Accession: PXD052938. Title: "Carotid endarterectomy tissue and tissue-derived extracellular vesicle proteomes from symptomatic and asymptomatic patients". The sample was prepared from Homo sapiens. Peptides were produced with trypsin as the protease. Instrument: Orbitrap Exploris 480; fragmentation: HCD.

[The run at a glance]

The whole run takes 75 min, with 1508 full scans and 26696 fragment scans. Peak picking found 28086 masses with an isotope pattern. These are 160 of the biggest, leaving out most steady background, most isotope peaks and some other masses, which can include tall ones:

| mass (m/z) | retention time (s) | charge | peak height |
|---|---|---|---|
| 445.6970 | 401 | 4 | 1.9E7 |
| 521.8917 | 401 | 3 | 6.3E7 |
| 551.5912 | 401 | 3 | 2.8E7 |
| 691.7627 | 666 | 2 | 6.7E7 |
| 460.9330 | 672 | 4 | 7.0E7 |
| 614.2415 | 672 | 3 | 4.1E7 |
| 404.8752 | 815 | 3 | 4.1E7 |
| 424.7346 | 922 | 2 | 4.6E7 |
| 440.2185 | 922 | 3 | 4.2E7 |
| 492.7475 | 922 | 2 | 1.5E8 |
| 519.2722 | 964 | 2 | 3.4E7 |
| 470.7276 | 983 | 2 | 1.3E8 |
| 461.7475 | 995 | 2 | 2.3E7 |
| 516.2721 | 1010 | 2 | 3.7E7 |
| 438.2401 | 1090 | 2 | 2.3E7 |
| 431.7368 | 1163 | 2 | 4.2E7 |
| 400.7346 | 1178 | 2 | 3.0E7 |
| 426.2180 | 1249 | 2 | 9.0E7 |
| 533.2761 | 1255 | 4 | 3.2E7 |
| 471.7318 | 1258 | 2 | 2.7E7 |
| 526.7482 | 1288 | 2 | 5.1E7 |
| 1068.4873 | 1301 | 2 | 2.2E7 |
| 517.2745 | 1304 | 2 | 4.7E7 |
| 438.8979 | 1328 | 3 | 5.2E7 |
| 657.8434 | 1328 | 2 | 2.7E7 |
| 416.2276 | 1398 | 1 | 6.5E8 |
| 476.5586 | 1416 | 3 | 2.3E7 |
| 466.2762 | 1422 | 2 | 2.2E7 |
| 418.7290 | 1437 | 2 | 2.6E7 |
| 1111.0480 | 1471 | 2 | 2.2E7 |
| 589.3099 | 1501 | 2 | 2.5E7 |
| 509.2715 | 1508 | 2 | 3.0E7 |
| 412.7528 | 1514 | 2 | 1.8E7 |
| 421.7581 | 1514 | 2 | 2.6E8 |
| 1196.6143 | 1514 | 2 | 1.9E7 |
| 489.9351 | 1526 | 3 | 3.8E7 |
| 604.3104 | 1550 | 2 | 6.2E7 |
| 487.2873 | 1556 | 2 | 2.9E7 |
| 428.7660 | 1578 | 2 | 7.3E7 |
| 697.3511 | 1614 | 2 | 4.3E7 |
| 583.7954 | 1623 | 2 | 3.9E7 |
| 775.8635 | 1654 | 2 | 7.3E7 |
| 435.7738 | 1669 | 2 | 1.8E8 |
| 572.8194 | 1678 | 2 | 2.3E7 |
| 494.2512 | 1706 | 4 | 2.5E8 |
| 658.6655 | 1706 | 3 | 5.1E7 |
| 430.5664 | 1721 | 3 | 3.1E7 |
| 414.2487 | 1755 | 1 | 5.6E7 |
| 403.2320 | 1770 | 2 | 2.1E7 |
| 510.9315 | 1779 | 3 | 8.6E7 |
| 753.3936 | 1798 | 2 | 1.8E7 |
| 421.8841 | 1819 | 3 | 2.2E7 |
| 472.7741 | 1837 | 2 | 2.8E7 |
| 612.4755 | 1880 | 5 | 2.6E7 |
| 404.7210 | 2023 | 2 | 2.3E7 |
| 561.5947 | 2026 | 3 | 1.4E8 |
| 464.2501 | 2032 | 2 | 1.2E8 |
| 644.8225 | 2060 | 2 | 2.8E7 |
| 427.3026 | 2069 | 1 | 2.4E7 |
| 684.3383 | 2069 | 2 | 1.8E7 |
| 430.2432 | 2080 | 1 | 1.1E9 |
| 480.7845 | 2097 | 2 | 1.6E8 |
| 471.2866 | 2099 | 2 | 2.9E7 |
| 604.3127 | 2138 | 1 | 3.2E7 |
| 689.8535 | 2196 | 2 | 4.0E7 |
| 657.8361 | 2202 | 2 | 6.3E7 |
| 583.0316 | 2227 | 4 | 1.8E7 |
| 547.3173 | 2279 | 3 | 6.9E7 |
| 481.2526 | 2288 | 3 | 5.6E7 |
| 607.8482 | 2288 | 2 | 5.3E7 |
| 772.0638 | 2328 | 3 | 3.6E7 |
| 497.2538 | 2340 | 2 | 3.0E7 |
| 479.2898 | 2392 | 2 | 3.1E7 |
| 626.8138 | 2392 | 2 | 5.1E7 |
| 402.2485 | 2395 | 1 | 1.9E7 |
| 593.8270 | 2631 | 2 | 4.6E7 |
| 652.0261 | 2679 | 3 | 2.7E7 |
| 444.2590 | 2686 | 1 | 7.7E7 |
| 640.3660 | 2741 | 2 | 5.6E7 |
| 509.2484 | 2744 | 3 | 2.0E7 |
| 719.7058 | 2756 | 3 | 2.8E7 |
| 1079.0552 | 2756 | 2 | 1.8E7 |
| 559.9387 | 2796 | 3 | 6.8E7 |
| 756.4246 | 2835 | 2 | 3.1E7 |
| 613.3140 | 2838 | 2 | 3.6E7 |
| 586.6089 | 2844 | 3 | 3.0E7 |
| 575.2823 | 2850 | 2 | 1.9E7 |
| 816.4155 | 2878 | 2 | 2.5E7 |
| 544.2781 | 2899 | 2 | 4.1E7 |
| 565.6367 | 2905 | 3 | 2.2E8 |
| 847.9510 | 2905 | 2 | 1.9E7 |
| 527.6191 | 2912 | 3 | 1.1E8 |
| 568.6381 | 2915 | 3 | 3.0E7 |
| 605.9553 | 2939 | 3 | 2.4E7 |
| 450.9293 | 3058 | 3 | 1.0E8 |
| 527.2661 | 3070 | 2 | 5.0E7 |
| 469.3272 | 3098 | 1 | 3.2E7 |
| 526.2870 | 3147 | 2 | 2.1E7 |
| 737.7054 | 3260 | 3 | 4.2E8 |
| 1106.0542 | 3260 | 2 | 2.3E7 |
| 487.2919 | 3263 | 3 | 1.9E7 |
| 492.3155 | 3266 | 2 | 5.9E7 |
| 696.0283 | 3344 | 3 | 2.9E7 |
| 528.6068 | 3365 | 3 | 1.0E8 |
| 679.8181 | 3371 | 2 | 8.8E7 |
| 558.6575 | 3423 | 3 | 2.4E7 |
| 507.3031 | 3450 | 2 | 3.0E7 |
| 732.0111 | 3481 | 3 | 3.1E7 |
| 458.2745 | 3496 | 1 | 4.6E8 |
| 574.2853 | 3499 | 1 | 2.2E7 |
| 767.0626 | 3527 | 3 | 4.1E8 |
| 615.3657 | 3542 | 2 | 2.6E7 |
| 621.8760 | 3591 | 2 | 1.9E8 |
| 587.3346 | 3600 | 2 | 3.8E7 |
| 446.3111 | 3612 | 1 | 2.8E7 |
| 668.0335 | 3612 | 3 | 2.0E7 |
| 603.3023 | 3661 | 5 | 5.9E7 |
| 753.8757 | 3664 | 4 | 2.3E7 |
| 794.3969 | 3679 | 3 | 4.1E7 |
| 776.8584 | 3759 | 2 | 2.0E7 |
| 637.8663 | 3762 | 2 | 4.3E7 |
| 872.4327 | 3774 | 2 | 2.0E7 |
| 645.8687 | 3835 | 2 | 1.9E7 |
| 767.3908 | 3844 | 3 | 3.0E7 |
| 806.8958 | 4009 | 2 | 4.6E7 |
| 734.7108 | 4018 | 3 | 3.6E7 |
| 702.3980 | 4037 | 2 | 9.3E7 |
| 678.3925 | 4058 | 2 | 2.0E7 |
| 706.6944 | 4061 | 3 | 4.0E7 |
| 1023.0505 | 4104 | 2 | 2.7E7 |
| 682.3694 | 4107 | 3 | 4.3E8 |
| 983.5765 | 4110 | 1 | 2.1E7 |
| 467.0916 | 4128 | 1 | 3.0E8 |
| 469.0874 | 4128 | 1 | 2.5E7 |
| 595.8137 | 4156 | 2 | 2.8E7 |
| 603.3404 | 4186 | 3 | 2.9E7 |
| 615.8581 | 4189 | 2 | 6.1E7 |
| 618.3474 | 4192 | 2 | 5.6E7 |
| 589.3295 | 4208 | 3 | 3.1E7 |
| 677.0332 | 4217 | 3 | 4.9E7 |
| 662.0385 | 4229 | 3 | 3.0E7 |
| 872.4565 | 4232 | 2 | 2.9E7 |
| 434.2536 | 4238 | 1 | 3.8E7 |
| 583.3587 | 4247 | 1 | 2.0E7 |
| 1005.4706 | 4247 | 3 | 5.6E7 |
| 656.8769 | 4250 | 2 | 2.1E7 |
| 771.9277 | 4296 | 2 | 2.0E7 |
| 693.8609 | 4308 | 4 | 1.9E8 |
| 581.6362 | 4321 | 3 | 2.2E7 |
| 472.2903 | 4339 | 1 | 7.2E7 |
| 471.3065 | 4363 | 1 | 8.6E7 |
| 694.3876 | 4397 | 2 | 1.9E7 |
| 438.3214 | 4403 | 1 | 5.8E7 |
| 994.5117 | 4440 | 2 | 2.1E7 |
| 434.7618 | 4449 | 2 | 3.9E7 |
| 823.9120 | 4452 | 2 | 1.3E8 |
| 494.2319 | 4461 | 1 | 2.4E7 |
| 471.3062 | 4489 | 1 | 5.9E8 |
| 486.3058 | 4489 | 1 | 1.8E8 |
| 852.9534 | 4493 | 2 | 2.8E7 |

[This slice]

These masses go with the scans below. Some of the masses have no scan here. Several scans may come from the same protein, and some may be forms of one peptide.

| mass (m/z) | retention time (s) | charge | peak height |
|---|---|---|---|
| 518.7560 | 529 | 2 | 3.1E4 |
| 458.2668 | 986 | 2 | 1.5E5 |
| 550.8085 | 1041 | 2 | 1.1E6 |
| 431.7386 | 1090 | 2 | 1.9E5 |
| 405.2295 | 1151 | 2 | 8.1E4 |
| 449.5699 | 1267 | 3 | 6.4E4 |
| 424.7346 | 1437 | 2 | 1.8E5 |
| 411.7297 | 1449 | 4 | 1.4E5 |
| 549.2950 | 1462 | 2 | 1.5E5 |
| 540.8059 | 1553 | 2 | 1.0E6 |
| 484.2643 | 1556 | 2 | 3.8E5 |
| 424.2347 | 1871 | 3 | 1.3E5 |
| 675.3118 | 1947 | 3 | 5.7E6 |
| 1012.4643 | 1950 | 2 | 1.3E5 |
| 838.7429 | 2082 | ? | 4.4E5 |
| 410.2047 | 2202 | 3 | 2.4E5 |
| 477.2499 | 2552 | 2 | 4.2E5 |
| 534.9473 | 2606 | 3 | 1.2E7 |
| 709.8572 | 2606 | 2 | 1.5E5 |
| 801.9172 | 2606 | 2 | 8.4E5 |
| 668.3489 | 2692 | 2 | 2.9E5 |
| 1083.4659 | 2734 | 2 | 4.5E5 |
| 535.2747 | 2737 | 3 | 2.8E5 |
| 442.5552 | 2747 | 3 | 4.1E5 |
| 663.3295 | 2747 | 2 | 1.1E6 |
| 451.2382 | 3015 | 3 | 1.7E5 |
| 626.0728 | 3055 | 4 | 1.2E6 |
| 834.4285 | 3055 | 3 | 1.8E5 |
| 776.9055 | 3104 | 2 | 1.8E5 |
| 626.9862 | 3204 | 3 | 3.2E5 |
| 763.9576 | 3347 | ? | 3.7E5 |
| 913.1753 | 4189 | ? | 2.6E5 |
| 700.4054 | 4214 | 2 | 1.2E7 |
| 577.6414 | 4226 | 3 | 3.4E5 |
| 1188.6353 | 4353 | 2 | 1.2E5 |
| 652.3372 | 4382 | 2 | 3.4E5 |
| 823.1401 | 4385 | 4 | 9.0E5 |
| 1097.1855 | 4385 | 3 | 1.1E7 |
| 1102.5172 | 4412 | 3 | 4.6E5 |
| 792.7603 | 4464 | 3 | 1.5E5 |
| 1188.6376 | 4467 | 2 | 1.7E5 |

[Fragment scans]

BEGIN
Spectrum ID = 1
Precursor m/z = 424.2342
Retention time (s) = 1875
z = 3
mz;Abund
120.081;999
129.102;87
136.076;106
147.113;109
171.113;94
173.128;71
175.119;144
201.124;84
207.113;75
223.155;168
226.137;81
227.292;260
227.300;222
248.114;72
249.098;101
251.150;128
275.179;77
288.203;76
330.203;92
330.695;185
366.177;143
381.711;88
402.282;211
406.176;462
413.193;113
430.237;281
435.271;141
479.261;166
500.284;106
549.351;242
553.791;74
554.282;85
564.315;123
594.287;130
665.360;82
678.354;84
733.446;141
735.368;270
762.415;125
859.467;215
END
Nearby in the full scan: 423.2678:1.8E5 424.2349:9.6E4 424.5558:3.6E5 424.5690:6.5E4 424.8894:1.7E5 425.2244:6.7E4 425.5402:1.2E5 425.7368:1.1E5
Peptide candidates:
1) HIN[+0.9840]IDQFVRK (secure, 99%)
Source protein: Apolipoprotein B-100 (APOB, P04114)
Fragment assignments:
147.11 → y1+
402.28 → y3+
549.35 → y4+
275.18 → y4++
251.15 → b2+
366.18 → b3+
479.26 → b4+
594.29 → b5+
129.10 → y1-H2O+
330.70 → y5-NH3++
553.79 → b9-H2O++
554.28 → b9-NH3++
223.16 → a2+
120.08 → imm(F)

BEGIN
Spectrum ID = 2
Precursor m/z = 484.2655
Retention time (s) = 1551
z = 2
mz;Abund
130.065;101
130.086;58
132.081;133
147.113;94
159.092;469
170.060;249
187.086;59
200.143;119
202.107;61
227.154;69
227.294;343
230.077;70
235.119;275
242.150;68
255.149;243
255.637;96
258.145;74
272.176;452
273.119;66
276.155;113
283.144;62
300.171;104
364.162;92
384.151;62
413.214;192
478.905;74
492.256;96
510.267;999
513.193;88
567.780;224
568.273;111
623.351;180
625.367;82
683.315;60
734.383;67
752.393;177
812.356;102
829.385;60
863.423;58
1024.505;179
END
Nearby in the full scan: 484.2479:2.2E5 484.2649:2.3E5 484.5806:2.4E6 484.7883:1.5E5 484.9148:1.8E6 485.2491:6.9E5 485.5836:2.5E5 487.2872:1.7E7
Peptide candidates:
1) NDILEHVK (uncertain, 45%)
2) QLEIAHEK (outside chance, 15%)
Another sequence also explains some of the peaks.
Source protein: Apolipoprotein B-100 (APOB, P04114), if the peptide is right
Fragment assignments, assuming the first:
147.11 → y1+
625.37 → y5+
230.08 → b2+
130.09 → y1-NH3+

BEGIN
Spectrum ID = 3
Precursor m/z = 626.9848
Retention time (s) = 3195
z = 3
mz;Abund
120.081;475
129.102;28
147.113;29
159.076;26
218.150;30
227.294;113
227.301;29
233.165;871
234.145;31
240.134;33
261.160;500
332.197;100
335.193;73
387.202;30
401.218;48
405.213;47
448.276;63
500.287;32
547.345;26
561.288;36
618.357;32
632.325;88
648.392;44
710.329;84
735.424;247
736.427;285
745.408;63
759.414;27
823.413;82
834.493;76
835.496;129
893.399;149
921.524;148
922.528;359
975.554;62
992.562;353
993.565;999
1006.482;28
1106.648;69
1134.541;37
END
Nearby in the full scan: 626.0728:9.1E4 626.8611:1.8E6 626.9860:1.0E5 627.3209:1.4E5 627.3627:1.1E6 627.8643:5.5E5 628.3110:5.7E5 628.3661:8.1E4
Peptide candidates:
1) YRITEN[+0.9840]DIQIALDDAK (favoured, 80%)
Source protein: Apolipoprotein B-100 (APOB, P04114), if the peptide is right
Fragment assignments:
147.11 → y1+
218.15 → y2+
561.29 → y5+
632.33 → y6+
745.41 → y7+
893.40 → b7+
1006.48 → b8+
1134.54 → b9+
129.10 → y1-H2O+

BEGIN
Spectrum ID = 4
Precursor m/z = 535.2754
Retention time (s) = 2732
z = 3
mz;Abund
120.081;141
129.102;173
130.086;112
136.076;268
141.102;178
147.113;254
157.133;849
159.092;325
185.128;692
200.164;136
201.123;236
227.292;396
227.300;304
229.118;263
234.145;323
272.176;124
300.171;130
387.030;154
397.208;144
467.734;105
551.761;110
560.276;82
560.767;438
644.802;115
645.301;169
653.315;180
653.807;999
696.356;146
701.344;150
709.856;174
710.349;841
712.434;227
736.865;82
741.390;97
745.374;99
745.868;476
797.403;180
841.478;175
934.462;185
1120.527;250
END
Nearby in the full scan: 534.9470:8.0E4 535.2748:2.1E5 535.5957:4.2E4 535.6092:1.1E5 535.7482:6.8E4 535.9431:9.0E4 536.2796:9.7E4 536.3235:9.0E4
Peptide candidates:
1) LALWGEHTGQ[+0.9840]LYSK (probable, 95%)
Source protein: Apolipoprotein B-100 (APOB, P04114)
Fragment assignments:
147.11 → y1+
234.15 → y2+
397.21 → y3+
696.36 → y6+
797.40 → y7+
934.46 → y8+
467.73 → y8++
1120.53 → y10+
560.77 → y10++
653.81 → y11++
710.35 → y12++
745.87 → y13++
185.13 → b2+
129.10 → y1-H2O+
130.09 → y1-NH3+
551.76 → y10-H2O++
644.80 → y11-H2O++
701.34 → y12-H2O++
736.87 → y13-H2O++
157.13 → a2+
272.18 → int(LW-CO)
300.17 → int(LW)
136.08 → imm(Y)
159.09 → imm(W)
645.30 → y11-H2O++ 13C

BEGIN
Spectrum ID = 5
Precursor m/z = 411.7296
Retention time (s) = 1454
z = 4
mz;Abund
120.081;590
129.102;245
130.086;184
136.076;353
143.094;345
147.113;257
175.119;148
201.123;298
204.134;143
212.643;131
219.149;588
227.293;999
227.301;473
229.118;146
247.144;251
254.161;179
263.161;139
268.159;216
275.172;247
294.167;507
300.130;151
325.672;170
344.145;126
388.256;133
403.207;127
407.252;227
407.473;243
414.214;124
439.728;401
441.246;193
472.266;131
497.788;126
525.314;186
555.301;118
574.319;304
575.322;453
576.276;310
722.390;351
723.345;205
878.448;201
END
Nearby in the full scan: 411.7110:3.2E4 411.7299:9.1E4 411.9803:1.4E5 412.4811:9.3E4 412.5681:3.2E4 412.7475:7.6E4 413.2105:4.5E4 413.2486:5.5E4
Peptide candidates:
1) RHIQN[+0.9840]IDIQHLAGK (secure, 99%)
Source protein: Apolipoprotein B-100 (APOB, P04114)
Fragment assignments:
147.11 → y1+
204.13 → y2+
275.17 → y3+
388.26 → y4+
525.31 → y5+
263.16 → y5++
441.25 → y8++
497.79 → y9++
555.30 → y10++
294.17 → b2+
407.25 → b3+
268.16 → b4++
325.67 → b5++
878.45 → b7+
439.73 → b7++
129.10 → y1-H2O+
130.09 → y1-NH3+
407.47 → parent-NH3++++
344.15 → int(N[+0.9840]ID)

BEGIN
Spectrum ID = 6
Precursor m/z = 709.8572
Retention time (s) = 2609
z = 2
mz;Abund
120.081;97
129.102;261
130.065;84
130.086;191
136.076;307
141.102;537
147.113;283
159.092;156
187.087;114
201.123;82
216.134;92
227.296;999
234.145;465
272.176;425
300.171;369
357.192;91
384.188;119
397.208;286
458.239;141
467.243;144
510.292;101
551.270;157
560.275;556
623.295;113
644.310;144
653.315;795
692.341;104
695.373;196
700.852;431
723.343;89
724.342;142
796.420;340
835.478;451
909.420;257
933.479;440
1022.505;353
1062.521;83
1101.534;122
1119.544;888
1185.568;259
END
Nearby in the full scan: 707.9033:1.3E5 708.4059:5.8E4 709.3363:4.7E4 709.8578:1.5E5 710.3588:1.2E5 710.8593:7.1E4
Compared with scan 4, the neutral mass is about 185.10 Da lighter. Recurring here: scan 4's y1+, y2+ and y3+. Moved by the same mass, divided by the ion's charge: scan 4's y13++ to 653.32 (y11++ here).
Peptide candidates:
1) LWGEHTGQLYSK (secure, 99%)
Source protein: Apolipoprotein B-100 (APOB, P04114)
Fragment assignments:
147.11 → y1+
234.15 → y2+
397.21 → y3+
510.29 → y4+
695.37 → y6+
796.42 → y7+
933.48 → y8+
467.24 → y8++
1062.52 → y9+
1119.54 → y10+
560.28 → y10++
653.32 → y11++
300.17 → b2+
357.19 → b3+
623.30 → b5+
724.34 → b6+
909.42 → b8+
1022.51 → b9+
1185.57 → b10+
129.10 → y1-H2O+
130.09 → y1-NH3+
216.13 → y2-H2O+
458.24 → y8-H2O++
1101.53 → y10-H2O+
551.27 → y10-H2O++
644.31 → y11-H2O++
272.18 → a2+
700.85 → parent-H2O++
136.08 → imm(Y)
159.09 → imm(W)

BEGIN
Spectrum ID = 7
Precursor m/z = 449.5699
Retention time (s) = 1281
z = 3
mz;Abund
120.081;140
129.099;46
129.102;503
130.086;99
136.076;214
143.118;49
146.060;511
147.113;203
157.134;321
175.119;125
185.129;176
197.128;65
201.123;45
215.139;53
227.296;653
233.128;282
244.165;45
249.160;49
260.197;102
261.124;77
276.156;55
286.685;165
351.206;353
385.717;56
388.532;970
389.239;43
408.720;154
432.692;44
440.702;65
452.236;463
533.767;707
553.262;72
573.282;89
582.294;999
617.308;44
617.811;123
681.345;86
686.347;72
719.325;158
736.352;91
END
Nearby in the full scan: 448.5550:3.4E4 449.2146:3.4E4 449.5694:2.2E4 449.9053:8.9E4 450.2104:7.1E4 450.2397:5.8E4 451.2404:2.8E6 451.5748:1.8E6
Peptide candidates:
1) IKDSYDLHDLK (favoured, 80%)
Source protein: Apolipoprotein B-100 (APOB, P04114), if the peptide is right
Fragment assignments:
147.11 → y1+
260.20 → y2+
452.24 → y7++
553.26 → y9++
617.31 → y10++
129.10 → y1-H2O+
130.09 → y1-NH3+
136.08 → imm(Y)

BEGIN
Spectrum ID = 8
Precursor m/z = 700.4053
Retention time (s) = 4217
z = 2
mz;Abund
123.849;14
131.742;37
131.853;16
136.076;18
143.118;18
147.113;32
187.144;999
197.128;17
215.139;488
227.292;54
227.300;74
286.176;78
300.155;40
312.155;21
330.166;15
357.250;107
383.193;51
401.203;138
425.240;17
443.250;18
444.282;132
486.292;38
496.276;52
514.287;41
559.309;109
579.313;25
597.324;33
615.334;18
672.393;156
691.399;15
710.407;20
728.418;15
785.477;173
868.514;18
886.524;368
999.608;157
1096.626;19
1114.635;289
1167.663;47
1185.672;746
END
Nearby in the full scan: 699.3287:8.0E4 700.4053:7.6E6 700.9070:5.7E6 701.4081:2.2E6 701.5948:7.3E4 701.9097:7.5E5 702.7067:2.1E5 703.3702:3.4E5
Peptide candidates:
1) TLADLTLLDSPIK (secure, 99%)
Source protein: Apolipoprotein B-100 (APOB, P04114)
Fragment assignments:
147.11 → y1+
357.25 → y3+
444.28 → y4+
559.31 → y5+
672.39 → y6+
785.48 → y7+
886.52 → y8+
999.61 → y9+
1114.64 → y10+
1185.67 → y11+
215.14 → b2+
286.18 → b3+
401.20 → b4+
514.29 → b5+
615.33 → b6+
728.42 → b7+
868.51 → y8-H2O+
1096.63 → y10-H2O+
1167.66 → y11-H2O+
197.13 → b2-H2O+
383.19 → b4-H2O+
496.28 → b5-H2O+
597.32 → b6-H2O+
710.41 → b7-H2O+
187.14 → a2+
486.29 → a5+
691.40 → parent-H2O++
300.16 → int(LAD)
312.16 → int(DLT-H2O)
330.17 → int(DLT)
443.25 → int(DLTL)

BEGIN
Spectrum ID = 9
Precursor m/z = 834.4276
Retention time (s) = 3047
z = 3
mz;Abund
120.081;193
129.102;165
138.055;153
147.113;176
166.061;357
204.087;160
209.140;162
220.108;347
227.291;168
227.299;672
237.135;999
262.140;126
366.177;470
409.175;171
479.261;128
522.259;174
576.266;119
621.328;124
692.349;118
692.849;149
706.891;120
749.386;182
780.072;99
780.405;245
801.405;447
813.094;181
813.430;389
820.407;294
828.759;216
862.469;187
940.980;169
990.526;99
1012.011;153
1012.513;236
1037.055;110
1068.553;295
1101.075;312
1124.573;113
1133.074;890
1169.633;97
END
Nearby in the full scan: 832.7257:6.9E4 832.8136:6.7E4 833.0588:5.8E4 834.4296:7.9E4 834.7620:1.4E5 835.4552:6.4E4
Peptide candidates:
1) VHELIERYEVDQQIQVLM[+15.9949]DK (secure, 99%)
Source protein: Apolipoprotein B-100 (APOB, P04114)
Fragment assignments:
147.11 → y1+
262.14 → y2+
409.18 → y3+
522.26 → y4+
621.33 → y5+
749.39 → y6+
862.47 → y7+
990.53 → y8+
1012.01 → y16++
1068.55 → y17++
1133.07 → y18++
801.41 → y19+++
237.14 → b2+
366.18 → b3+
479.26 → b4+
692.35 → b11++
820.41 → b13++
940.98 → b15++
129.10 → y1-H2O+
1101.08 → y18-CH4SO++
209.14 → a2+
813.09 → parent-CH4SO+++
828.76 → parent-NH3+++
692.85 → b11++ 13C
813.43 → parent-CH4SO+++ 13C
1012.51 → y16++ 13C

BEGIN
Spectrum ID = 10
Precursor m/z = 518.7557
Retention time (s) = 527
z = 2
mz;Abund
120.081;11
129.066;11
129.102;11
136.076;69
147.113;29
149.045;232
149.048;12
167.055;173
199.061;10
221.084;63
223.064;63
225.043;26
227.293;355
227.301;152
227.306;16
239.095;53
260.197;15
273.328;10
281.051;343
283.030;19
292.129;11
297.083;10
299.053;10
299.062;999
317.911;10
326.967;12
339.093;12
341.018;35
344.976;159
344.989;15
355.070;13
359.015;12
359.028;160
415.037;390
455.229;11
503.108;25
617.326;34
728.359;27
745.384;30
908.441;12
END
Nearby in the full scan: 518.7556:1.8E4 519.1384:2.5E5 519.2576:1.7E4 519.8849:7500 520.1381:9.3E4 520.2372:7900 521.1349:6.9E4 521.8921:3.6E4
Peptide candidates:
1) GAYQNNEIK (probable, 90%)
Source protein: Apolipoprotein B-100 (APOB, P04114)
Fragment assignments:
147.11 → y1+
260.20 → y2+
617.33 → y5+
745.38 → y6+
908.44 → y7+
129.07 → b2+
292.13 → b3+
129.10 → y1-H2O+
728.36 → y6-NH3+
136.08 → imm(Y)

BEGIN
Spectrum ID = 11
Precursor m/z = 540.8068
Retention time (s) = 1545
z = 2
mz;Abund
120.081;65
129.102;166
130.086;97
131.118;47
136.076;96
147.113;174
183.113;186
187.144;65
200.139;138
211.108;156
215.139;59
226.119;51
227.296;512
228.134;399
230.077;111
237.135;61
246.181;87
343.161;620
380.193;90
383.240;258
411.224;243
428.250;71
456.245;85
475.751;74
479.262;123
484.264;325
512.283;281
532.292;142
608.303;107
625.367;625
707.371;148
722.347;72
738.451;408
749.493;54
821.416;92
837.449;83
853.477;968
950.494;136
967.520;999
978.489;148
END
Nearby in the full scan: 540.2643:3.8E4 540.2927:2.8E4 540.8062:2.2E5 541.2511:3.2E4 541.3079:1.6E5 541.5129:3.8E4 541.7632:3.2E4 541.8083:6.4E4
Peptide candidates:
1) INDILEHVK (secure, 99%)
Source protein: Apolipoprotein B-100 (APOB, P04114)
Fragment assignments:
147.11 → y1+
246.18 → y2+
383.24 → y3+
512.28 → y4+
625.37 → y5+
738.45 → y6+
853.48 → y7+
967.52 → y8+
484.26 → y8++
228.13 → b2+
343.16 → b3+
456.25 → b4+
129.10 → y1-H2O+
130.09 → y1-NH3+
950.49 → y8-NH3+
475.75 → y8-NH3++
211.11 → b2-NH3+
200.14 → a2+
428.25 → a4+
532.29 → parent-NH3++
230.08 → int(ND)
237.14 → int(HV)
380.19 → int(LEH)
479.26 → int(LEHV)

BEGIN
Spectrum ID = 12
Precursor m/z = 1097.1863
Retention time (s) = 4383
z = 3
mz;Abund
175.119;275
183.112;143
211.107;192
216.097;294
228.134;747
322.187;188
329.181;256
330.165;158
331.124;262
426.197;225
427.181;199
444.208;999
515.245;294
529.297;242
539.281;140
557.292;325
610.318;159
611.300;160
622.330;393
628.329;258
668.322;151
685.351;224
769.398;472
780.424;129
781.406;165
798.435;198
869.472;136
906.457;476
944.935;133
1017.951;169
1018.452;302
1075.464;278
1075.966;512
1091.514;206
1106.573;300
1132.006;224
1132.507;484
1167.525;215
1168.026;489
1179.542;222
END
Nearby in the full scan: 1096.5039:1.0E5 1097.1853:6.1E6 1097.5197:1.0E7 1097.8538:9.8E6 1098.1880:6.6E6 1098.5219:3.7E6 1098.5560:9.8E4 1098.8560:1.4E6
Peptide candidates:
1) LNTDIAGLASAIDM[+15.9949]STNYNSDSLHFSNVFR (secure, 99%)
Source protein: Apolipoprotein B-100 (APOB, P04114)
Fragment assignments:
175.12 → y1+
322.19 → y2+
622.33 → y5+
769.40 → y6+
906.46 → y7+
1106.57 → y9+
611.30 → y10++
1017.95 → y17++
1075.46 → y18++
1132.01 → y19++
1167.53 → y20++
228.13 → b2+
329.18 → b3+
444.21 → b4+
557.29 → b5+
628.33 → b6+
685.35 → b7+
798.44 → b8+
869.47 → b9+
211.11 → b2-NH3+
426.20 → b4-H2O+
427.18 → b4-NH3+
539.28 → b5-H2O+
610.32 → b6-H2O+
668.32 → b7-NH3+
780.42 → b8-H2O+
781.41 → b8-NH3+
529.30 → a5+
1091.51 → parent-NH3+++
216.10 → int(NT)
330.17 → int(TDI)
331.12 → int(NTD)
1018.45 → y17++ 13C
1075.97 → y18++ 13C
1132.51 → y19++ 13C
1168.03 → y20++ 13C

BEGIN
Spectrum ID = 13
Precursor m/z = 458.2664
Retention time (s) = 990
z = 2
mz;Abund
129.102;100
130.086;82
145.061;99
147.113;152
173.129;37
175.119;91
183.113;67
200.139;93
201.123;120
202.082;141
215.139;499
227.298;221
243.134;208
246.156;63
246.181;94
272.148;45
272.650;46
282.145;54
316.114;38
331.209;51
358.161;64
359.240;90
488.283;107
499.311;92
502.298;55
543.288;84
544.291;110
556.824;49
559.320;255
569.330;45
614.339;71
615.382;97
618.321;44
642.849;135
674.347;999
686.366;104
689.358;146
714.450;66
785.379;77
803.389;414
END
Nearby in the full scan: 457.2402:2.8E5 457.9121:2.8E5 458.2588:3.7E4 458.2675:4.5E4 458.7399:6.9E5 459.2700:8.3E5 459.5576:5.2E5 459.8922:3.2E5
Peptide candidates:
1) SNVLQQVK (probable, 85%)
Source protein: Apolipoprotein B-100 (APOB, P04114)
Fragment assignments:
147.11 → y1+
246.18 → y2+
502.30 → y4+
615.38 → y5+
714.45 → y6+
202.08 → b2+
129.10 → y1-H2O+
130.09 → y1-NH3+

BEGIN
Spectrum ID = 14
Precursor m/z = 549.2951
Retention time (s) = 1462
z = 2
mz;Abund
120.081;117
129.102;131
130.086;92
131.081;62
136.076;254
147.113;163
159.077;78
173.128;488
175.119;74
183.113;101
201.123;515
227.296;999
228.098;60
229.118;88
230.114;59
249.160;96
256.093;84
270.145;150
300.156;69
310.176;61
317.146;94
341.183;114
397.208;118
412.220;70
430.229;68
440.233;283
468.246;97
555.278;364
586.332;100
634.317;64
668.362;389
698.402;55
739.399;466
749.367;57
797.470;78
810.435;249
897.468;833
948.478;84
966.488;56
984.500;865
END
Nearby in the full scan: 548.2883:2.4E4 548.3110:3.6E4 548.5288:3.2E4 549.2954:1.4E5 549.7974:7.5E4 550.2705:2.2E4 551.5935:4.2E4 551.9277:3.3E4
Peptide candidates:
1) ISSAALSASYK (secure, 99%)
Source protein: Apolipoprotein B-100 (APOB, P04114)
Fragment assignments:
147.11 → y1+
310.18 → y2+
397.21 → y3+
468.25 → y4+
555.28 → y5+
668.36 → y6+
739.40 → y7+
810.44 → y8+
897.47 → y9+
984.50 → y10+
201.12 → b2+
430.23 → b5+
129.10 → y1-H2O+
130.09 → y1-NH3+
440.23 → y9-H2O++
966.49 → y10-H2O+
183.11 → b2-H2O+
270.15 → b3-H2O+
341.18 → b4-H2O+
412.22 → b5-H2O+
173.13 → a2+
131.08 → int(SA-CO)
159.08 → int(SA)
230.11 → int(SAA)
317.15 → int(SSAA)
136.08 → imm(Y)

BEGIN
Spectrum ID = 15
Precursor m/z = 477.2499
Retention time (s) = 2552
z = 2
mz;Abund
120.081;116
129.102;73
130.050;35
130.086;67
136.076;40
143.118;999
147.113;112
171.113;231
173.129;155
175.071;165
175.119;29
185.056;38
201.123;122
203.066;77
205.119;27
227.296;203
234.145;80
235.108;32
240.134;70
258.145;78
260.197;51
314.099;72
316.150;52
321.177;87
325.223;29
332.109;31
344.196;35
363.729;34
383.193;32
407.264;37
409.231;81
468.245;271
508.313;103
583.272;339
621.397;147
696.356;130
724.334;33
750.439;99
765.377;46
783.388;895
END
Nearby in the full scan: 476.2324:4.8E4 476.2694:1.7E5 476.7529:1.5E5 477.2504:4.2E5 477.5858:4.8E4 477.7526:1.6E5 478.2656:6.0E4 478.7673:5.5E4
Peptide candidates:
1) GLSLDFSSK (secure, 99%)
Source protein: Apolipoprotein B-100 (APOB, P04114)
Fragment assignments:
147.11 → y1+
234.15 → y2+
321.18 → y3+
468.25 → y4+
583.27 → y5+
696.36 → y6+
783.39 → y7+
171.11 → b2+
258.15 → b3+
129.10 → y1-H2O+
130.09 → y1-NH3+
765.38 → y7-H2O+
383.19 → y7-H2O++
240.13 → b3-H2O+
143.12 → a2+
173.13 → int(LS-CO)
175.07 → int(SS)
201.12 → int(LS)
235.11 → int(FS)
316.15 → int(SLD)
120.08 → imm(F)

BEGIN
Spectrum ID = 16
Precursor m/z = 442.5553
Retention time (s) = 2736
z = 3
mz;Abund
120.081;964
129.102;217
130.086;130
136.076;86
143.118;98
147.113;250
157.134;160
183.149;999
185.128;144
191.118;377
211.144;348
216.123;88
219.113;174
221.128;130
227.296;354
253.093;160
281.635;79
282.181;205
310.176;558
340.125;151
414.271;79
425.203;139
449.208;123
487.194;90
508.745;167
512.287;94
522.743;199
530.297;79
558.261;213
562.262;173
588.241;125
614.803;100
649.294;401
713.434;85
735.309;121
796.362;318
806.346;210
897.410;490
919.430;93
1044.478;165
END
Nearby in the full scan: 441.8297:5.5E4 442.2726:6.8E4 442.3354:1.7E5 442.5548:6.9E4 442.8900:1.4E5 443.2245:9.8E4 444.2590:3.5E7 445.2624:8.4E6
Peptide candidates:
1) PLAFTFSHDYK (secure, 99%)
Source protein: Apolipoprotein B-100 (APOB, P04114)
Fragment assignments:
147.11 → y1+
310.18 → y2+
425.20 → y3+
562.26 → y4+
281.64 → y4++
649.29 → y5+
796.36 → y6+
897.41 → y7+
449.21 → y7++
1044.48 → y8+
522.74 → y8++
558.26 → y9++
614.80 → y10++
211.14 → b2+
282.18 → b3+
530.30 → b5+
508.75 → b9++
129.10 → y1-H2O+
130.09 → y1-NH3+
512.29 → b5-H2O+
183.15 → a2+
157.13 → int(LA-CO)
185.13 → int(LA)
191.12 → int(AF-CO)
219.11 → int(AF)
253.09 → int(HD)
340.13 → int(SHD)
487.19 → int(FSHD)
120.08 → imm(F)
136.08 → imm(Y)

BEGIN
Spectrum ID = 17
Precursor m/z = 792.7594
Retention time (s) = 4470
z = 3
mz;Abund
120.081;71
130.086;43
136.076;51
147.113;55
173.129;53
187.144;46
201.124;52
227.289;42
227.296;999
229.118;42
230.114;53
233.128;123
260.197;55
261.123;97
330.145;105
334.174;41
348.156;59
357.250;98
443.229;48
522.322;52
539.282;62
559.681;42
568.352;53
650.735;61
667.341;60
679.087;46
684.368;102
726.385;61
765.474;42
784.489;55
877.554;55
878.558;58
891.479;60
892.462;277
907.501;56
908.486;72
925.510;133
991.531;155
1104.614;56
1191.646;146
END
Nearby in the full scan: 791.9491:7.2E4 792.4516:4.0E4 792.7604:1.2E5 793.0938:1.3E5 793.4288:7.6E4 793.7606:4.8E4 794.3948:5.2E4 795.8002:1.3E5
Peptide candidates:
1) QTVNLQLQPYSLVTTLN[+0.9840]SDLK (probable, 85%)
Source protein: Apolipoprotein B-100 (APOB, P04114)
Fragment assignments:
147.11 → y1+
260.20 → y2+
892.46 → y8+
991.53 → y9+
1104.61 → y10+
1191.65 → y11+
726.39 → y13++
230.11 → b2+
443.23 → b4+
684.37 → b6+
925.51 → b8+
130.09 → y1-NH3+
539.28 → b5-NH3+
667.34 → b6-NH3+
907.50 → b8-H2O+
908.49 → b8-NH3+
330.15 → int(PYS-H2O)
348.16 → int(PYS)
136.08 → imm(Y)

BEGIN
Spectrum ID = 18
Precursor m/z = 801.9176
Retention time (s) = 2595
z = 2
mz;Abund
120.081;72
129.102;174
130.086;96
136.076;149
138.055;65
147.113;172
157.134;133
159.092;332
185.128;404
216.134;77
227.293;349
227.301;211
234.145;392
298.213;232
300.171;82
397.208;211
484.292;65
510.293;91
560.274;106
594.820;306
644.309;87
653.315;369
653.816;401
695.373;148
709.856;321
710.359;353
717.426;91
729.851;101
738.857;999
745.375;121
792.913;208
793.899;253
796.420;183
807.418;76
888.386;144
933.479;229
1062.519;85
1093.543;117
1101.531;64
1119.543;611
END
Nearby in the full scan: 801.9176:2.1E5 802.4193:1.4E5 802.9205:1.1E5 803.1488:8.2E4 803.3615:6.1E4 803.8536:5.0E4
Relative to scan 4, this peptide measures about 0.98 Da lighter. Shared peaks include scan 4's b2+, y1+, y2+ and y3+. Moved by the same mass, divided by the ion's charge: scan 4's y6+ to 695.37, y7+ to 796.42, y8+ to 933.48, y10+ to 1119.54, y10++ to 560.27.
Peptide candidates:
1) LALWGEHTGQLYSK (secure, 99%)
Source protein: Apolipoprotein B-100 (APOB, P04114)
Fragment assignments:
147.11 → y1+
234.15 → y2+
397.21 → y3+
510.29 → y4+
695.37 → y6+
796.42 → y7+
933.48 → y8+
1062.52 → y9+
1119.54 → y10+
560.27 → y10++
653.32 → y11++
709.86 → y12++
745.38 → y13++
185.13 → b2+
298.21 → b3+
484.29 → b4+
807.42 → b7+
1093.54 → b10+
129.10 → y1-H2O+
130.09 → y1-NH3+
216.13 → y2-H2O+
1101.53 → y10-H2O+
644.31 → y11-H2O++
157.13 → a2+
792.91 → parent-H2O++
300.17 → int(LW)
136.08 → imm(Y)
159.09 → imm(W)
653.82 → y11++ 13C
710.36 → y12++ 13C

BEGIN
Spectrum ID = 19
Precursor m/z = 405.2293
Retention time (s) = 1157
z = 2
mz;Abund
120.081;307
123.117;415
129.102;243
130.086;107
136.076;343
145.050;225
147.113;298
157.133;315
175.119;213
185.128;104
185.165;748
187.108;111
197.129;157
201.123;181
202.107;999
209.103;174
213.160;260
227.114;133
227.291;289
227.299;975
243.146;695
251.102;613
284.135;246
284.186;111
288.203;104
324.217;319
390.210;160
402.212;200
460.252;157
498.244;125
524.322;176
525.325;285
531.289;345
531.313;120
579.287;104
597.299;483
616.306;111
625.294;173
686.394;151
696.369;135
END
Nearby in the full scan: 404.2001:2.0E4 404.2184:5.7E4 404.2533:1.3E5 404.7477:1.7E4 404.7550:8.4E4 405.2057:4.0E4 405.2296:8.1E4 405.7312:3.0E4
Peptide candidates:
1) LVHPTDK (outside chance, 30%)
Fragment assignments:
147.11 → y1+
597.30 → y5+
696.37 → y6+
213.16 → b2+
129.10 → y1-H2O+
130.09 → y1-NH3+
579.29 → y5-H2O+
185.17 → a2+

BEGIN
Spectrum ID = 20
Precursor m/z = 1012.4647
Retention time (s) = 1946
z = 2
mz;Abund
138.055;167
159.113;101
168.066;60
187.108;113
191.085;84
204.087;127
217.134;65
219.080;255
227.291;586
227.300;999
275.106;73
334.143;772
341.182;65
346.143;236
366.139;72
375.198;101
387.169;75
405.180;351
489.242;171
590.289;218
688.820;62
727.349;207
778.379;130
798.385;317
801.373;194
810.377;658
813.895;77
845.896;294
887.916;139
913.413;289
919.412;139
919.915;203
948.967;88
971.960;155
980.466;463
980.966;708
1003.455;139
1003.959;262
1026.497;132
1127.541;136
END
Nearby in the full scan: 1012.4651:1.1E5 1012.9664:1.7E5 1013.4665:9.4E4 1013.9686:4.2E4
Peptide candidates:
1) SVM[+15.9949]APFTM[+15.9949]TIDAHTNGNGK (secure, 99%)
Source protein: Apolipoprotein B-100 (APOB, P04114)
Fragment assignments:
375.20 → y4+
489.24 → y5+
590.29 → y6+
727.35 → y7+
798.39 → y8+
913.41 → y9+
1026.50 → y10+
1127.54 → y11+
810.38 → y15++
845.90 → y16++
919.41 → y17++
187.11 → b2+
334.14 → b3+
405.18 → b4+
778.38 → y15-CH4SO++
801.37 → y15-H2O++
813.90 → y16-CH4SO++
341.18 → b4-CH4SO+
387.17 → b4-H2O+
159.11 → a2+
980.47 → parent-CH4SO++
1003.46 → parent-H2O++
1003.96 → parent-NH3++
191.09 → int(M[+15.9949]A-CO)
219.08 → int(M[+15.9949]A)
919.92 → y17++ 13C
980.97 → parent-CH4SO++ 13C

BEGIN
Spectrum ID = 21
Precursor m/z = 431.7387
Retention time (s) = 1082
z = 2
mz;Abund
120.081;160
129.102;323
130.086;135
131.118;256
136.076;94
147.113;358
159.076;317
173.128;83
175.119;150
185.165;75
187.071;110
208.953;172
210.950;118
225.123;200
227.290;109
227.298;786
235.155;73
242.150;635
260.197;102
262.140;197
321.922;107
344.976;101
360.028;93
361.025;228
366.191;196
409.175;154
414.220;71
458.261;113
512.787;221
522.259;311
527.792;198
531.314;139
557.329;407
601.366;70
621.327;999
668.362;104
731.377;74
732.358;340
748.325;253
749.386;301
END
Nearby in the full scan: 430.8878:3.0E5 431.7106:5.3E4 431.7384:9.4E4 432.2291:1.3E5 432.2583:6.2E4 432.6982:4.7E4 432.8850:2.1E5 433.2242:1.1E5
Relative to scan 9, this peptide measures about 1638.80 Da lighter. The peaks in common include scan 9's y1+, y2+, y3+, y4+, y5+ and y6+.
Peptide candidates:
1) IQVLM[+15.9949]DK (secure, 99%)
Source protein: Apolipoprotein B-100 (APOB, P04114)
Fragment assignments:
147.11 → y1+
262.14 → y2+
409.18 → y3+
522.26 → y4+
621.33 → y5+
749.39 → y6+
242.15 → b2+
129.10 → y1-H2O+
130.09 → y1-NH3+
458.26 → y4-CH4SO+
557.33 → y5-CH4SO+
731.38 → y6-H2O+
732.36 → y6-NH3+
366.19 → y6-H2O++
225.12 → b2-NH3+

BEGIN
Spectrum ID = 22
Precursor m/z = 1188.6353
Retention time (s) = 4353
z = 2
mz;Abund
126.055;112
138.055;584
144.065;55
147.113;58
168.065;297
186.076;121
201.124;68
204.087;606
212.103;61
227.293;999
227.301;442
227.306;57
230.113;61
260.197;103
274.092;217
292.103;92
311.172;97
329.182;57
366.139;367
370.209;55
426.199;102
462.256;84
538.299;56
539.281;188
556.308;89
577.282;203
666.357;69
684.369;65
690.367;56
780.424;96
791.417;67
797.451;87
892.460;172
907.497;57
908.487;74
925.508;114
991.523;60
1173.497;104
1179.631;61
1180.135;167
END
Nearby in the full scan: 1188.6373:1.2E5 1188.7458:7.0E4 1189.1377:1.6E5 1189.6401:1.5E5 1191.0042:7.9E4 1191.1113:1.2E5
The same neutral mass as scan 17, at another charge, but 2 min earlier. Recurring here: scan 17's b2+, b6+, b8+, y1+, y2+, y8+ and y9+.
Peptide candidates:
1) QTVNLQLQPYSLVTTLN[+0.9840]SDLK (secure, 99%)
Source protein: Apolipoprotein B-100 (APOB, P04114)
Fragment assignments:
147.11 → y1+
260.20 → y2+
462.26 → y4+
577.28 → y5+
690.37 → y6+
791.42 → y7+
892.46 → y8+
991.52 → y9+
230.11 → b2+
329.18 → b3+
556.31 → b5+
684.37 → b6+
797.45 → b7+
925.51 → b8+
212.10 → b2-H2O+
311.17 → b3-H2O+
426.20 → b4-NH3+
538.30 → b5-H2O+
539.28 → b5-NH3+
666.36 → b6-H2O+
780.42 → b7-NH3+
907.50 → b8-H2O+
908.49 → b8-NH3+
1179.63 → parent-H2O++
370.21 → int(QLQ)
1180.14 → parent-H2O++ 13C

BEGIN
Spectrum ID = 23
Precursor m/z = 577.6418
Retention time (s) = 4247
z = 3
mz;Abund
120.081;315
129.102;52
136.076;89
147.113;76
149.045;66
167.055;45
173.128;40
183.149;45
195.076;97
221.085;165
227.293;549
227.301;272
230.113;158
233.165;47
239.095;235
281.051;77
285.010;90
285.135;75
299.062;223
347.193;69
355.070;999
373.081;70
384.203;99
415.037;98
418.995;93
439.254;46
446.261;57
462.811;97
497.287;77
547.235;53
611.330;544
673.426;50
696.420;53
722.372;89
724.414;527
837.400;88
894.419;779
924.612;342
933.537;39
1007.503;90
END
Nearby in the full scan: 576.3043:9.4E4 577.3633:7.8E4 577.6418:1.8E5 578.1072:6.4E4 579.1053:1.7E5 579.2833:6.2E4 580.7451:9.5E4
Peptide candidates:
1) HFVINLIGDFEVAEK (secure, 99%)
Source protein: Apolipoprotein B-100 (APOB, P04114)
Fragment assignments:
147.11 → y1+
347.19 → y3+
446.26 → y4+
722.37 → y6+
837.40 → y7+
894.42 → y8+
1007.50 → y9+
285.14 → b2+
384.20 → b3+
497.29 → b4+
611.33 → b5+
724.41 → b6+
129.10 → y1-H2O+
439.25 → b8-NH3++
696.42 → a6+
120.08 → imm(F)

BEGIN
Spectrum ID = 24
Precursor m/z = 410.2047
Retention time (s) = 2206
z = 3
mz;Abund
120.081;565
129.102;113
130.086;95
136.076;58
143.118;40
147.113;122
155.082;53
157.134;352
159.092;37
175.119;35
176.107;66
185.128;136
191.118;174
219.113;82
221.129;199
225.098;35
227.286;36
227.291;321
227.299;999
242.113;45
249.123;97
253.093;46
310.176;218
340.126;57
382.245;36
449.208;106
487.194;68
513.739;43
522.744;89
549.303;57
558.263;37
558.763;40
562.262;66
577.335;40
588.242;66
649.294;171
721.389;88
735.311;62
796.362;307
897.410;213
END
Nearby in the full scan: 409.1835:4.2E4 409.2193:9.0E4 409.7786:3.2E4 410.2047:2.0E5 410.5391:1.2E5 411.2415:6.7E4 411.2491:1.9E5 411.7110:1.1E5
Compared with scan 16, the neutral mass is about 97.05 Da lighter. Shared peaks include scan 16's y2+, y4+, y5+, y6+, y7+, y7++, y8++ and y9++. Moved by the same mass: scan 16's b3+ to 185.13 (b2+ here).
Peptide candidates:
1) LAFTFSHDYK (secure, 99%)
Source protein: Apolipoprotein B-100 (APOB, P04114)
Fragment assignments:
147.11 → y1+
310.18 → y2+
562.26 → y4+
649.29 → y5+
796.36 → y6+
897.41 → y7+
449.21 → y7++
522.74 → y8++
558.26 → y9++
185.13 → b2+
129.10 → y1-H2O+
130.09 → y1-NH3+
513.74 → y8-H2O++
157.13 → a2+
191.12 → int(AF-CO)
219.11 → int(AF)
221.13 → int(FT-CO)
225.10 → int(SH)
249.12 → int(FT)
253.09 → int(HD)
340.13 → int(SHD)
487.19 → int(FSHD)
120.08 → imm(F)
136.08 → imm(Y)
558.76 → y9++ 13C

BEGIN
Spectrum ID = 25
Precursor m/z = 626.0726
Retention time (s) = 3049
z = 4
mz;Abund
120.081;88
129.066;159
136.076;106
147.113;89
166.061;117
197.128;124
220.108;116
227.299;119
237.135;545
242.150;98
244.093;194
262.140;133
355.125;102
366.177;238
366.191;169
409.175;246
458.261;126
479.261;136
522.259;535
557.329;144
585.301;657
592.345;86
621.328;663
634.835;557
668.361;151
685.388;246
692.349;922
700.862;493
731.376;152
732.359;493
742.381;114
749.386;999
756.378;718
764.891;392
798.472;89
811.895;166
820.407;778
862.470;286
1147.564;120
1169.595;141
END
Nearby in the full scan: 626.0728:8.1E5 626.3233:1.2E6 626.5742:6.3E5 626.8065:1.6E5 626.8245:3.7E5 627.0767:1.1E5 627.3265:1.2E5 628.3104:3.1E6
Same neutral mass as scan 9, in a different charge state and at about the same time. The peaks in common include that scan's b13++, y1+, y2+, y3+, y4+, y5+, y6+ and y7+.
Peptide candidates:
1) VHELIERYEVDQQIQVLM[+15.9949]DK (secure, 99%)
Source protein: Apolipoprotein B-100 (APOB, P04114)
Fragment assignments:
147.11 → y1+
262.14 → y2+
409.18 → y3+
522.26 → y4+
621.33 → y5+
749.39 → y6+
862.47 → y7+
237.14 → b2+
366.18 → b3+
479.26 → b4+
592.35 → b5+
1169.60 → b9+
585.30 → b9++
634.84 → b10++
692.35 → b11++
756.38 → b12++
820.41 → b13++
458.26 → y4-CH4SO+
557.33 → y5-CH4SO+
685.39 → y6-CH4SO+
732.36 → y6-NH3+
366.19 → y6-H2O++
798.47 → y7-CH4SO+
811.90 → b13-NH3++
242.15 → int(QI)
244.09 → int(DQ)
136.08 → imm(Y)

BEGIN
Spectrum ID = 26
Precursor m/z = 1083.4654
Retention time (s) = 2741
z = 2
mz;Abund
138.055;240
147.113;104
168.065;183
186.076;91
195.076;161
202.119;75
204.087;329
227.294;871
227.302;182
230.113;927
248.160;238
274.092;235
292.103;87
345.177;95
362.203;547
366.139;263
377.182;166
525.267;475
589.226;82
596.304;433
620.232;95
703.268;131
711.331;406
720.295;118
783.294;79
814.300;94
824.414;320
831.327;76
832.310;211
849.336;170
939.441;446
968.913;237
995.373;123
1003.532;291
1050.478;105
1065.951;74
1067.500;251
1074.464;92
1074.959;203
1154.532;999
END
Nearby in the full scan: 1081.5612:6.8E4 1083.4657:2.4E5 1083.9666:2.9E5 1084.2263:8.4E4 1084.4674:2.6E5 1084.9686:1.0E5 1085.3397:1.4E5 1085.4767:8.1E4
Peptide candidates:
1) TQFN[+0.9840]NNEYSQDLDAYNTK (uncertain, 55%)
2) TQFNN[+0.9840]NEYSQDLDAYNTK (outside chance, 35%)
The site of the modification is ambiguous.
Source protein: Apolipoprotein B-100 (APOB, P04114)
Fragment assignments, assuming the first:
147.11 → y1+
248.16 → y2+
362.20 → y3+
525.27 → y4+
596.30 → y5+
711.33 → y6+
824.41 → y7+
939.44 → y8+
1067.50 → y9+
1154.53 → y10+
968.91 → y16++
230.11 → b2+
377.18 → b3+
720.30 → b6+
849.34 → b7+
345.18 → y3-NH3+
1050.48 → y9-NH3+
589.23 → b5-NH3+
703.27 → b6-NH3+
831.33 → b7-H2O+
832.31 → b7-NH3+
995.37 → b8-NH3+
202.12 → a2+
1074.46 → parent-H2O++
1074.96 → parent-NH3++

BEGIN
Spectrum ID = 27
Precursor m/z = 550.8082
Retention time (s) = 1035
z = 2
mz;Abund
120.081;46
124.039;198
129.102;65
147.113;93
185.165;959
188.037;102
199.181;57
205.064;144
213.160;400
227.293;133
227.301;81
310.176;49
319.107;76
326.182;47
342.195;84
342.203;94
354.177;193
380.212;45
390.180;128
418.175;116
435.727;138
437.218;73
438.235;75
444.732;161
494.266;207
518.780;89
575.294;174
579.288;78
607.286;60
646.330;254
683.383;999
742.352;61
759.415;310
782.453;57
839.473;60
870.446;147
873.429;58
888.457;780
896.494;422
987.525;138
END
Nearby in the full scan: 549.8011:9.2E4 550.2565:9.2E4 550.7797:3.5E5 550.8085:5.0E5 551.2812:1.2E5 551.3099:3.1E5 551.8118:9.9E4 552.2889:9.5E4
Peptide candidates:
1) LVELAHQYK (secure, 99%)
Source protein: Apolipoprotein B-100 (APOB, P04114)
Fragment assignments:
147.11 → y1+
310.18 → y2+
438.24 → y3+
575.29 → y4+
646.33 → y5+
759.42 → y6+
380.21 → y6++
888.46 → y7+
444.73 → y7++
987.53 → y8+
494.27 → y8++
213.16 → b2+
342.20 → b3+
129.10 → y1-H2O+
870.45 → y7-H2O+
435.73 → y7-H2O++
185.17 → a2+

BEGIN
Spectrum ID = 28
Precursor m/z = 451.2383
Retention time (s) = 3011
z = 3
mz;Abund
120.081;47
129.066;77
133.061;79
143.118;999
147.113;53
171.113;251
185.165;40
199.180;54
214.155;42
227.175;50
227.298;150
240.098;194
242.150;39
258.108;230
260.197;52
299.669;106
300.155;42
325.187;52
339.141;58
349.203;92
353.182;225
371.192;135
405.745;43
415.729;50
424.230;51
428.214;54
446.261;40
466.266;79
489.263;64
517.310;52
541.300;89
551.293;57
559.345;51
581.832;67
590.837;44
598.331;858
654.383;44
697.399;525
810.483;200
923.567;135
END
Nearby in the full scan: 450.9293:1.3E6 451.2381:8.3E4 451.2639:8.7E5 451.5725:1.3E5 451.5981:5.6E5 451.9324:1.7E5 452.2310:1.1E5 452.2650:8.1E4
Peptide candidates:
1) TIHDLHLFIEN (uncertain, 50%)
Source protein: Apolipoprotein B-100 (APOB, P04114), if the peptide is right
Fragment assignments:
133.06 → y1+
415.73 → b7++
489.26 → b8++
120.08 → imm(F)

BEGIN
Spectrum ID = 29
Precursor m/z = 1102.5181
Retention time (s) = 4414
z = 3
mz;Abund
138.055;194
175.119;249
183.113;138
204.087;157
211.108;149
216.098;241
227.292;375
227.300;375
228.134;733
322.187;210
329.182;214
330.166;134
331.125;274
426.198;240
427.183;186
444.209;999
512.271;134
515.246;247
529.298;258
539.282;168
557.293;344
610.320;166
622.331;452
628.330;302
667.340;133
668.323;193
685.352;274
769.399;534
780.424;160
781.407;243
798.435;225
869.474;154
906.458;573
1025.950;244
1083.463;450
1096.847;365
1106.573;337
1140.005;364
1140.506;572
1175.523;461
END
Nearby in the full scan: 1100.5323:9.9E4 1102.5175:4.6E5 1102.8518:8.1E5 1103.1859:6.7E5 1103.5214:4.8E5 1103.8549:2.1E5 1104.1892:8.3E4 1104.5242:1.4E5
Peptide candidates: no peptide assigned

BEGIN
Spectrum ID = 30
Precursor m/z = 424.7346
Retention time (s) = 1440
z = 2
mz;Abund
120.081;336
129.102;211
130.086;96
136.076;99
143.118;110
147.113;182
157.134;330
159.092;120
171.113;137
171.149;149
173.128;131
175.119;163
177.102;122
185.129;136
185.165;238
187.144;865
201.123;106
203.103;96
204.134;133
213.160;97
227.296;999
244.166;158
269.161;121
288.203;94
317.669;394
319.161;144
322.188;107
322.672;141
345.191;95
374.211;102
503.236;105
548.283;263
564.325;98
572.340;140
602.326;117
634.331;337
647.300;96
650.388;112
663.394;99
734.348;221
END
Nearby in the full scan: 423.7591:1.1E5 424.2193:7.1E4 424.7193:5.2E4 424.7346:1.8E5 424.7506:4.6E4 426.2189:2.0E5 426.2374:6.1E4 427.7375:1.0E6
Peptide candidates:
1) TIHDLHL (probable, 85%)
Source protein: Apolipoprotein B-100 (APOB, P04114)
Fragment assignments:
269.16 → y2+
634.33 → y5+
317.67 → y5++
374.21 → y6++
187.14 → a2+
503.24 → int(HDLH)

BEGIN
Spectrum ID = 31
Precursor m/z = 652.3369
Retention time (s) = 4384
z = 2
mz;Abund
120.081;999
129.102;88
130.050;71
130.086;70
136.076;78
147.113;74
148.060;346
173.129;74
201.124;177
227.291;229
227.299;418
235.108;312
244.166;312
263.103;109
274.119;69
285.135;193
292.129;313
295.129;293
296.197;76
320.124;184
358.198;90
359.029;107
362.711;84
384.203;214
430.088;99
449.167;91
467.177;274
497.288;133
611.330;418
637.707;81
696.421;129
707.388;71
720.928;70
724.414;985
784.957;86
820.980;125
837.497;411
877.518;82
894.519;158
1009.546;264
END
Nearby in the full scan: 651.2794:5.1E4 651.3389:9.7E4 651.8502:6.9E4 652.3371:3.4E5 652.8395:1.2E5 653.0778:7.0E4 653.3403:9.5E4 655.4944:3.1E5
Against scan 23, the neutral mass is about 427.24 Da lighter. Recurring here: scan 23's b2+, b3+, b4+, b5+ and b6+. Moved by the same mass: scan 23's y6+ to 295.13 (y2+ here), y8+ to 467.18 (y4+ here).
Peptide candidates:
1) HFVINLIGDFE (secure, 99%)
Source protein: Apolipoprotein B-100 (APOB, P04114)
Fragment assignments:
148.06 → y1+
295.13 → y2+
467.18 → y4+
285.14 → b2+
384.20 → b3+
497.29 → b4+
611.33 → b5+
724.41 → b6+
362.71 → b6++
837.50 → b7+
894.52 → b8+
1009.55 → b9+
130.05 → y1-H2O+
449.17 → y4-H2O+
707.39 → b6-NH3+
696.42 → a6+
235.11 → int(DF-CO)
263.10 → int(DF)
320.12 → int(GDF)
120.08 → imm(F)

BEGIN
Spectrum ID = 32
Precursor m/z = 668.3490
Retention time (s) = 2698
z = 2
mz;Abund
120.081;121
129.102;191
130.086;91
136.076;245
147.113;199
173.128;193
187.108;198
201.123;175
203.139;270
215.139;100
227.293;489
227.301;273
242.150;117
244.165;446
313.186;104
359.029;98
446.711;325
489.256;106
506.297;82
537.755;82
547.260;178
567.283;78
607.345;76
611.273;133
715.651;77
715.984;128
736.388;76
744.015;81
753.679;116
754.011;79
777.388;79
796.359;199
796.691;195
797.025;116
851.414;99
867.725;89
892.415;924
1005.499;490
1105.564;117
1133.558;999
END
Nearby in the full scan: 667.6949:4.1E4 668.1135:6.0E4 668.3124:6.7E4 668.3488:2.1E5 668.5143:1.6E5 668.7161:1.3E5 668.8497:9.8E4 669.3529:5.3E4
Peptide candidates:
1) YRITENDIQIA (favoured, 75%)
Source protein: Apolipoprotein B-100 (APOB, P04114), if the peptide is right
Fragment assignments:
203.14 → y2+
777.39 → b6+
892.42 → b7+
446.71 → b7++
1005.50 → b8+
1133.56 → b9+
567.28 → b9++
313.19 → y3-H2O+
1105.56 → a9+
215.14 → int(IT)
242.15 → int(IQ)
136.08 → imm(Y)

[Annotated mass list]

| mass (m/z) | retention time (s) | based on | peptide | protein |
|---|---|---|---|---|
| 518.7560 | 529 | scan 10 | GAYQNNEIK | APOB |
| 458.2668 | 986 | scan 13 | SNVLQQVK | APOB |
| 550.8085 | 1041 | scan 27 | LVELAHQYK | APOB |
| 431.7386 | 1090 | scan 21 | IQVLM[+15.9949]DK | APOB |
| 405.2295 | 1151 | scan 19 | LVHPTDK (only a guess) | - |
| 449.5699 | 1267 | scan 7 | IKDSYDLHDLK (uncertain) | APOB, if the peptide is right |
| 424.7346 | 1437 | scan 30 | TIHDLHL | APOB |
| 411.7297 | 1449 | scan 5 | RHIQN[+0.9840]IDIQHLAGK | APOB |
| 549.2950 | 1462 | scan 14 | ISSAALSASYK | APOB |
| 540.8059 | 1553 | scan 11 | INDILEHVK | APOB |
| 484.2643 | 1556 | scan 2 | NDILEHVK (only a guess) | APOB, if the peptide is right |
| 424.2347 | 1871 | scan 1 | HIN[+0.9840]IDQFVRK | APOB |
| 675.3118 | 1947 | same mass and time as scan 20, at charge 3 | SVM[+15.9949]APFTM[+15.9949]TIDAHTNGNGK | APOB |
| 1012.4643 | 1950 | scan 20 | SVM[+15.9949]APFTM[+15.9949]TIDAHTNGNGK | APOB |
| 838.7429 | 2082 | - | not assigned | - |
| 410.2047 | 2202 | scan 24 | LAFTFSHDYK | APOB |
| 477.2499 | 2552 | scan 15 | GLSLDFSSK | APOB |
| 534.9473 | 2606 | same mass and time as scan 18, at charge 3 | LALWGEHTGQLYSK | APOB |
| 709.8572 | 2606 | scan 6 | LWGEHTGQLYSK | APOB |
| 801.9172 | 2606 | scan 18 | LALWGEHTGQLYSK | APOB |
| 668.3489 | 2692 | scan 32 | YRITENDIQIA (uncertain) | APOB, if the peptide is right |
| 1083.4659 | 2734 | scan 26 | TQFN[+0.9840]NNEYSQDLDAYNTK (site uncertain) | APOB |
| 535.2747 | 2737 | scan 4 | LALWGEHTGQ[+0.9840]LYSK | APOB |
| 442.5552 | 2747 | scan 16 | PLAFTFSHDYK | APOB |
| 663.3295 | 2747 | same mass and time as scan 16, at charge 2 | PLAFTFSHDYK | APOB |
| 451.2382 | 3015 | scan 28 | TIHDLHLFIEN (uncertain) | APOB, if the peptide is right |
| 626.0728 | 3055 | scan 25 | VHELIERYEVDQQIQVLM[+15.9949]DK | APOB |
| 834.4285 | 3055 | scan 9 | VHELIERYEVDQQIQVLM[+15.9949]DK | APOB |
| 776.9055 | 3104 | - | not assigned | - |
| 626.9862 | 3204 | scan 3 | YRITEN[+0.9840]DIQIALDDAK (uncertain) | APOB, if the peptide is right |
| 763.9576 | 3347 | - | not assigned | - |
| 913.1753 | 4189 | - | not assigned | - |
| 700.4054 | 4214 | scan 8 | TLADLTLLDSPIK | APOB |
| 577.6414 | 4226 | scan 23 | HFVINLIGDFEVAEK | APOB |
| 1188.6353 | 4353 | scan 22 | QTVNLQLQPYSLVTTLN[+0.9840]SDLK | APOB |
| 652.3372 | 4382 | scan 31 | HFVINLIGDFE | APOB |
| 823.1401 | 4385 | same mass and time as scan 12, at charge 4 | LNTDIAGLASAIDM[+15.9949]STNYNSDSLHFSNVFR | APOB |
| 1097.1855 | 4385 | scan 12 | LNTDIAGLASAIDM[+15.9949]STNYNSDSLHFSNVFR | APOB |
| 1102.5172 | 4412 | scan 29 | not assigned | - |
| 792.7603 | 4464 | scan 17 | QTVNLQLQPYSLVTTLN[+0.9840]SDLK | APOB |
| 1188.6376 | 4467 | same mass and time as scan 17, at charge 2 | QTVNLQLQPYSLVTTLN[+0.9840]SDLK | APOB |

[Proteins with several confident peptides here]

- Scans 1, 4, 5, 6, 8, 9, 10, 11, 12, 13, 14, 15, 16, 17, 18, 20, 21, 22, 23, 24, 25, 26, 27, 30 and 31: 22 peptides of Apolipoprotein B-100 (APOB, P04114). These scans cover residues 1761-1769, 1782-1802, 1829-1837, 1842-1852, 1868-1930, 1937-1947, 1985-2002, 2013-2025, 2101-2110, 2225-2231, 2271-2284, 2310-2333, 2341-2369 and 2378-2385 of its 4563 residues. Scans 2, 3, 7, 28 and 32 may belong here too.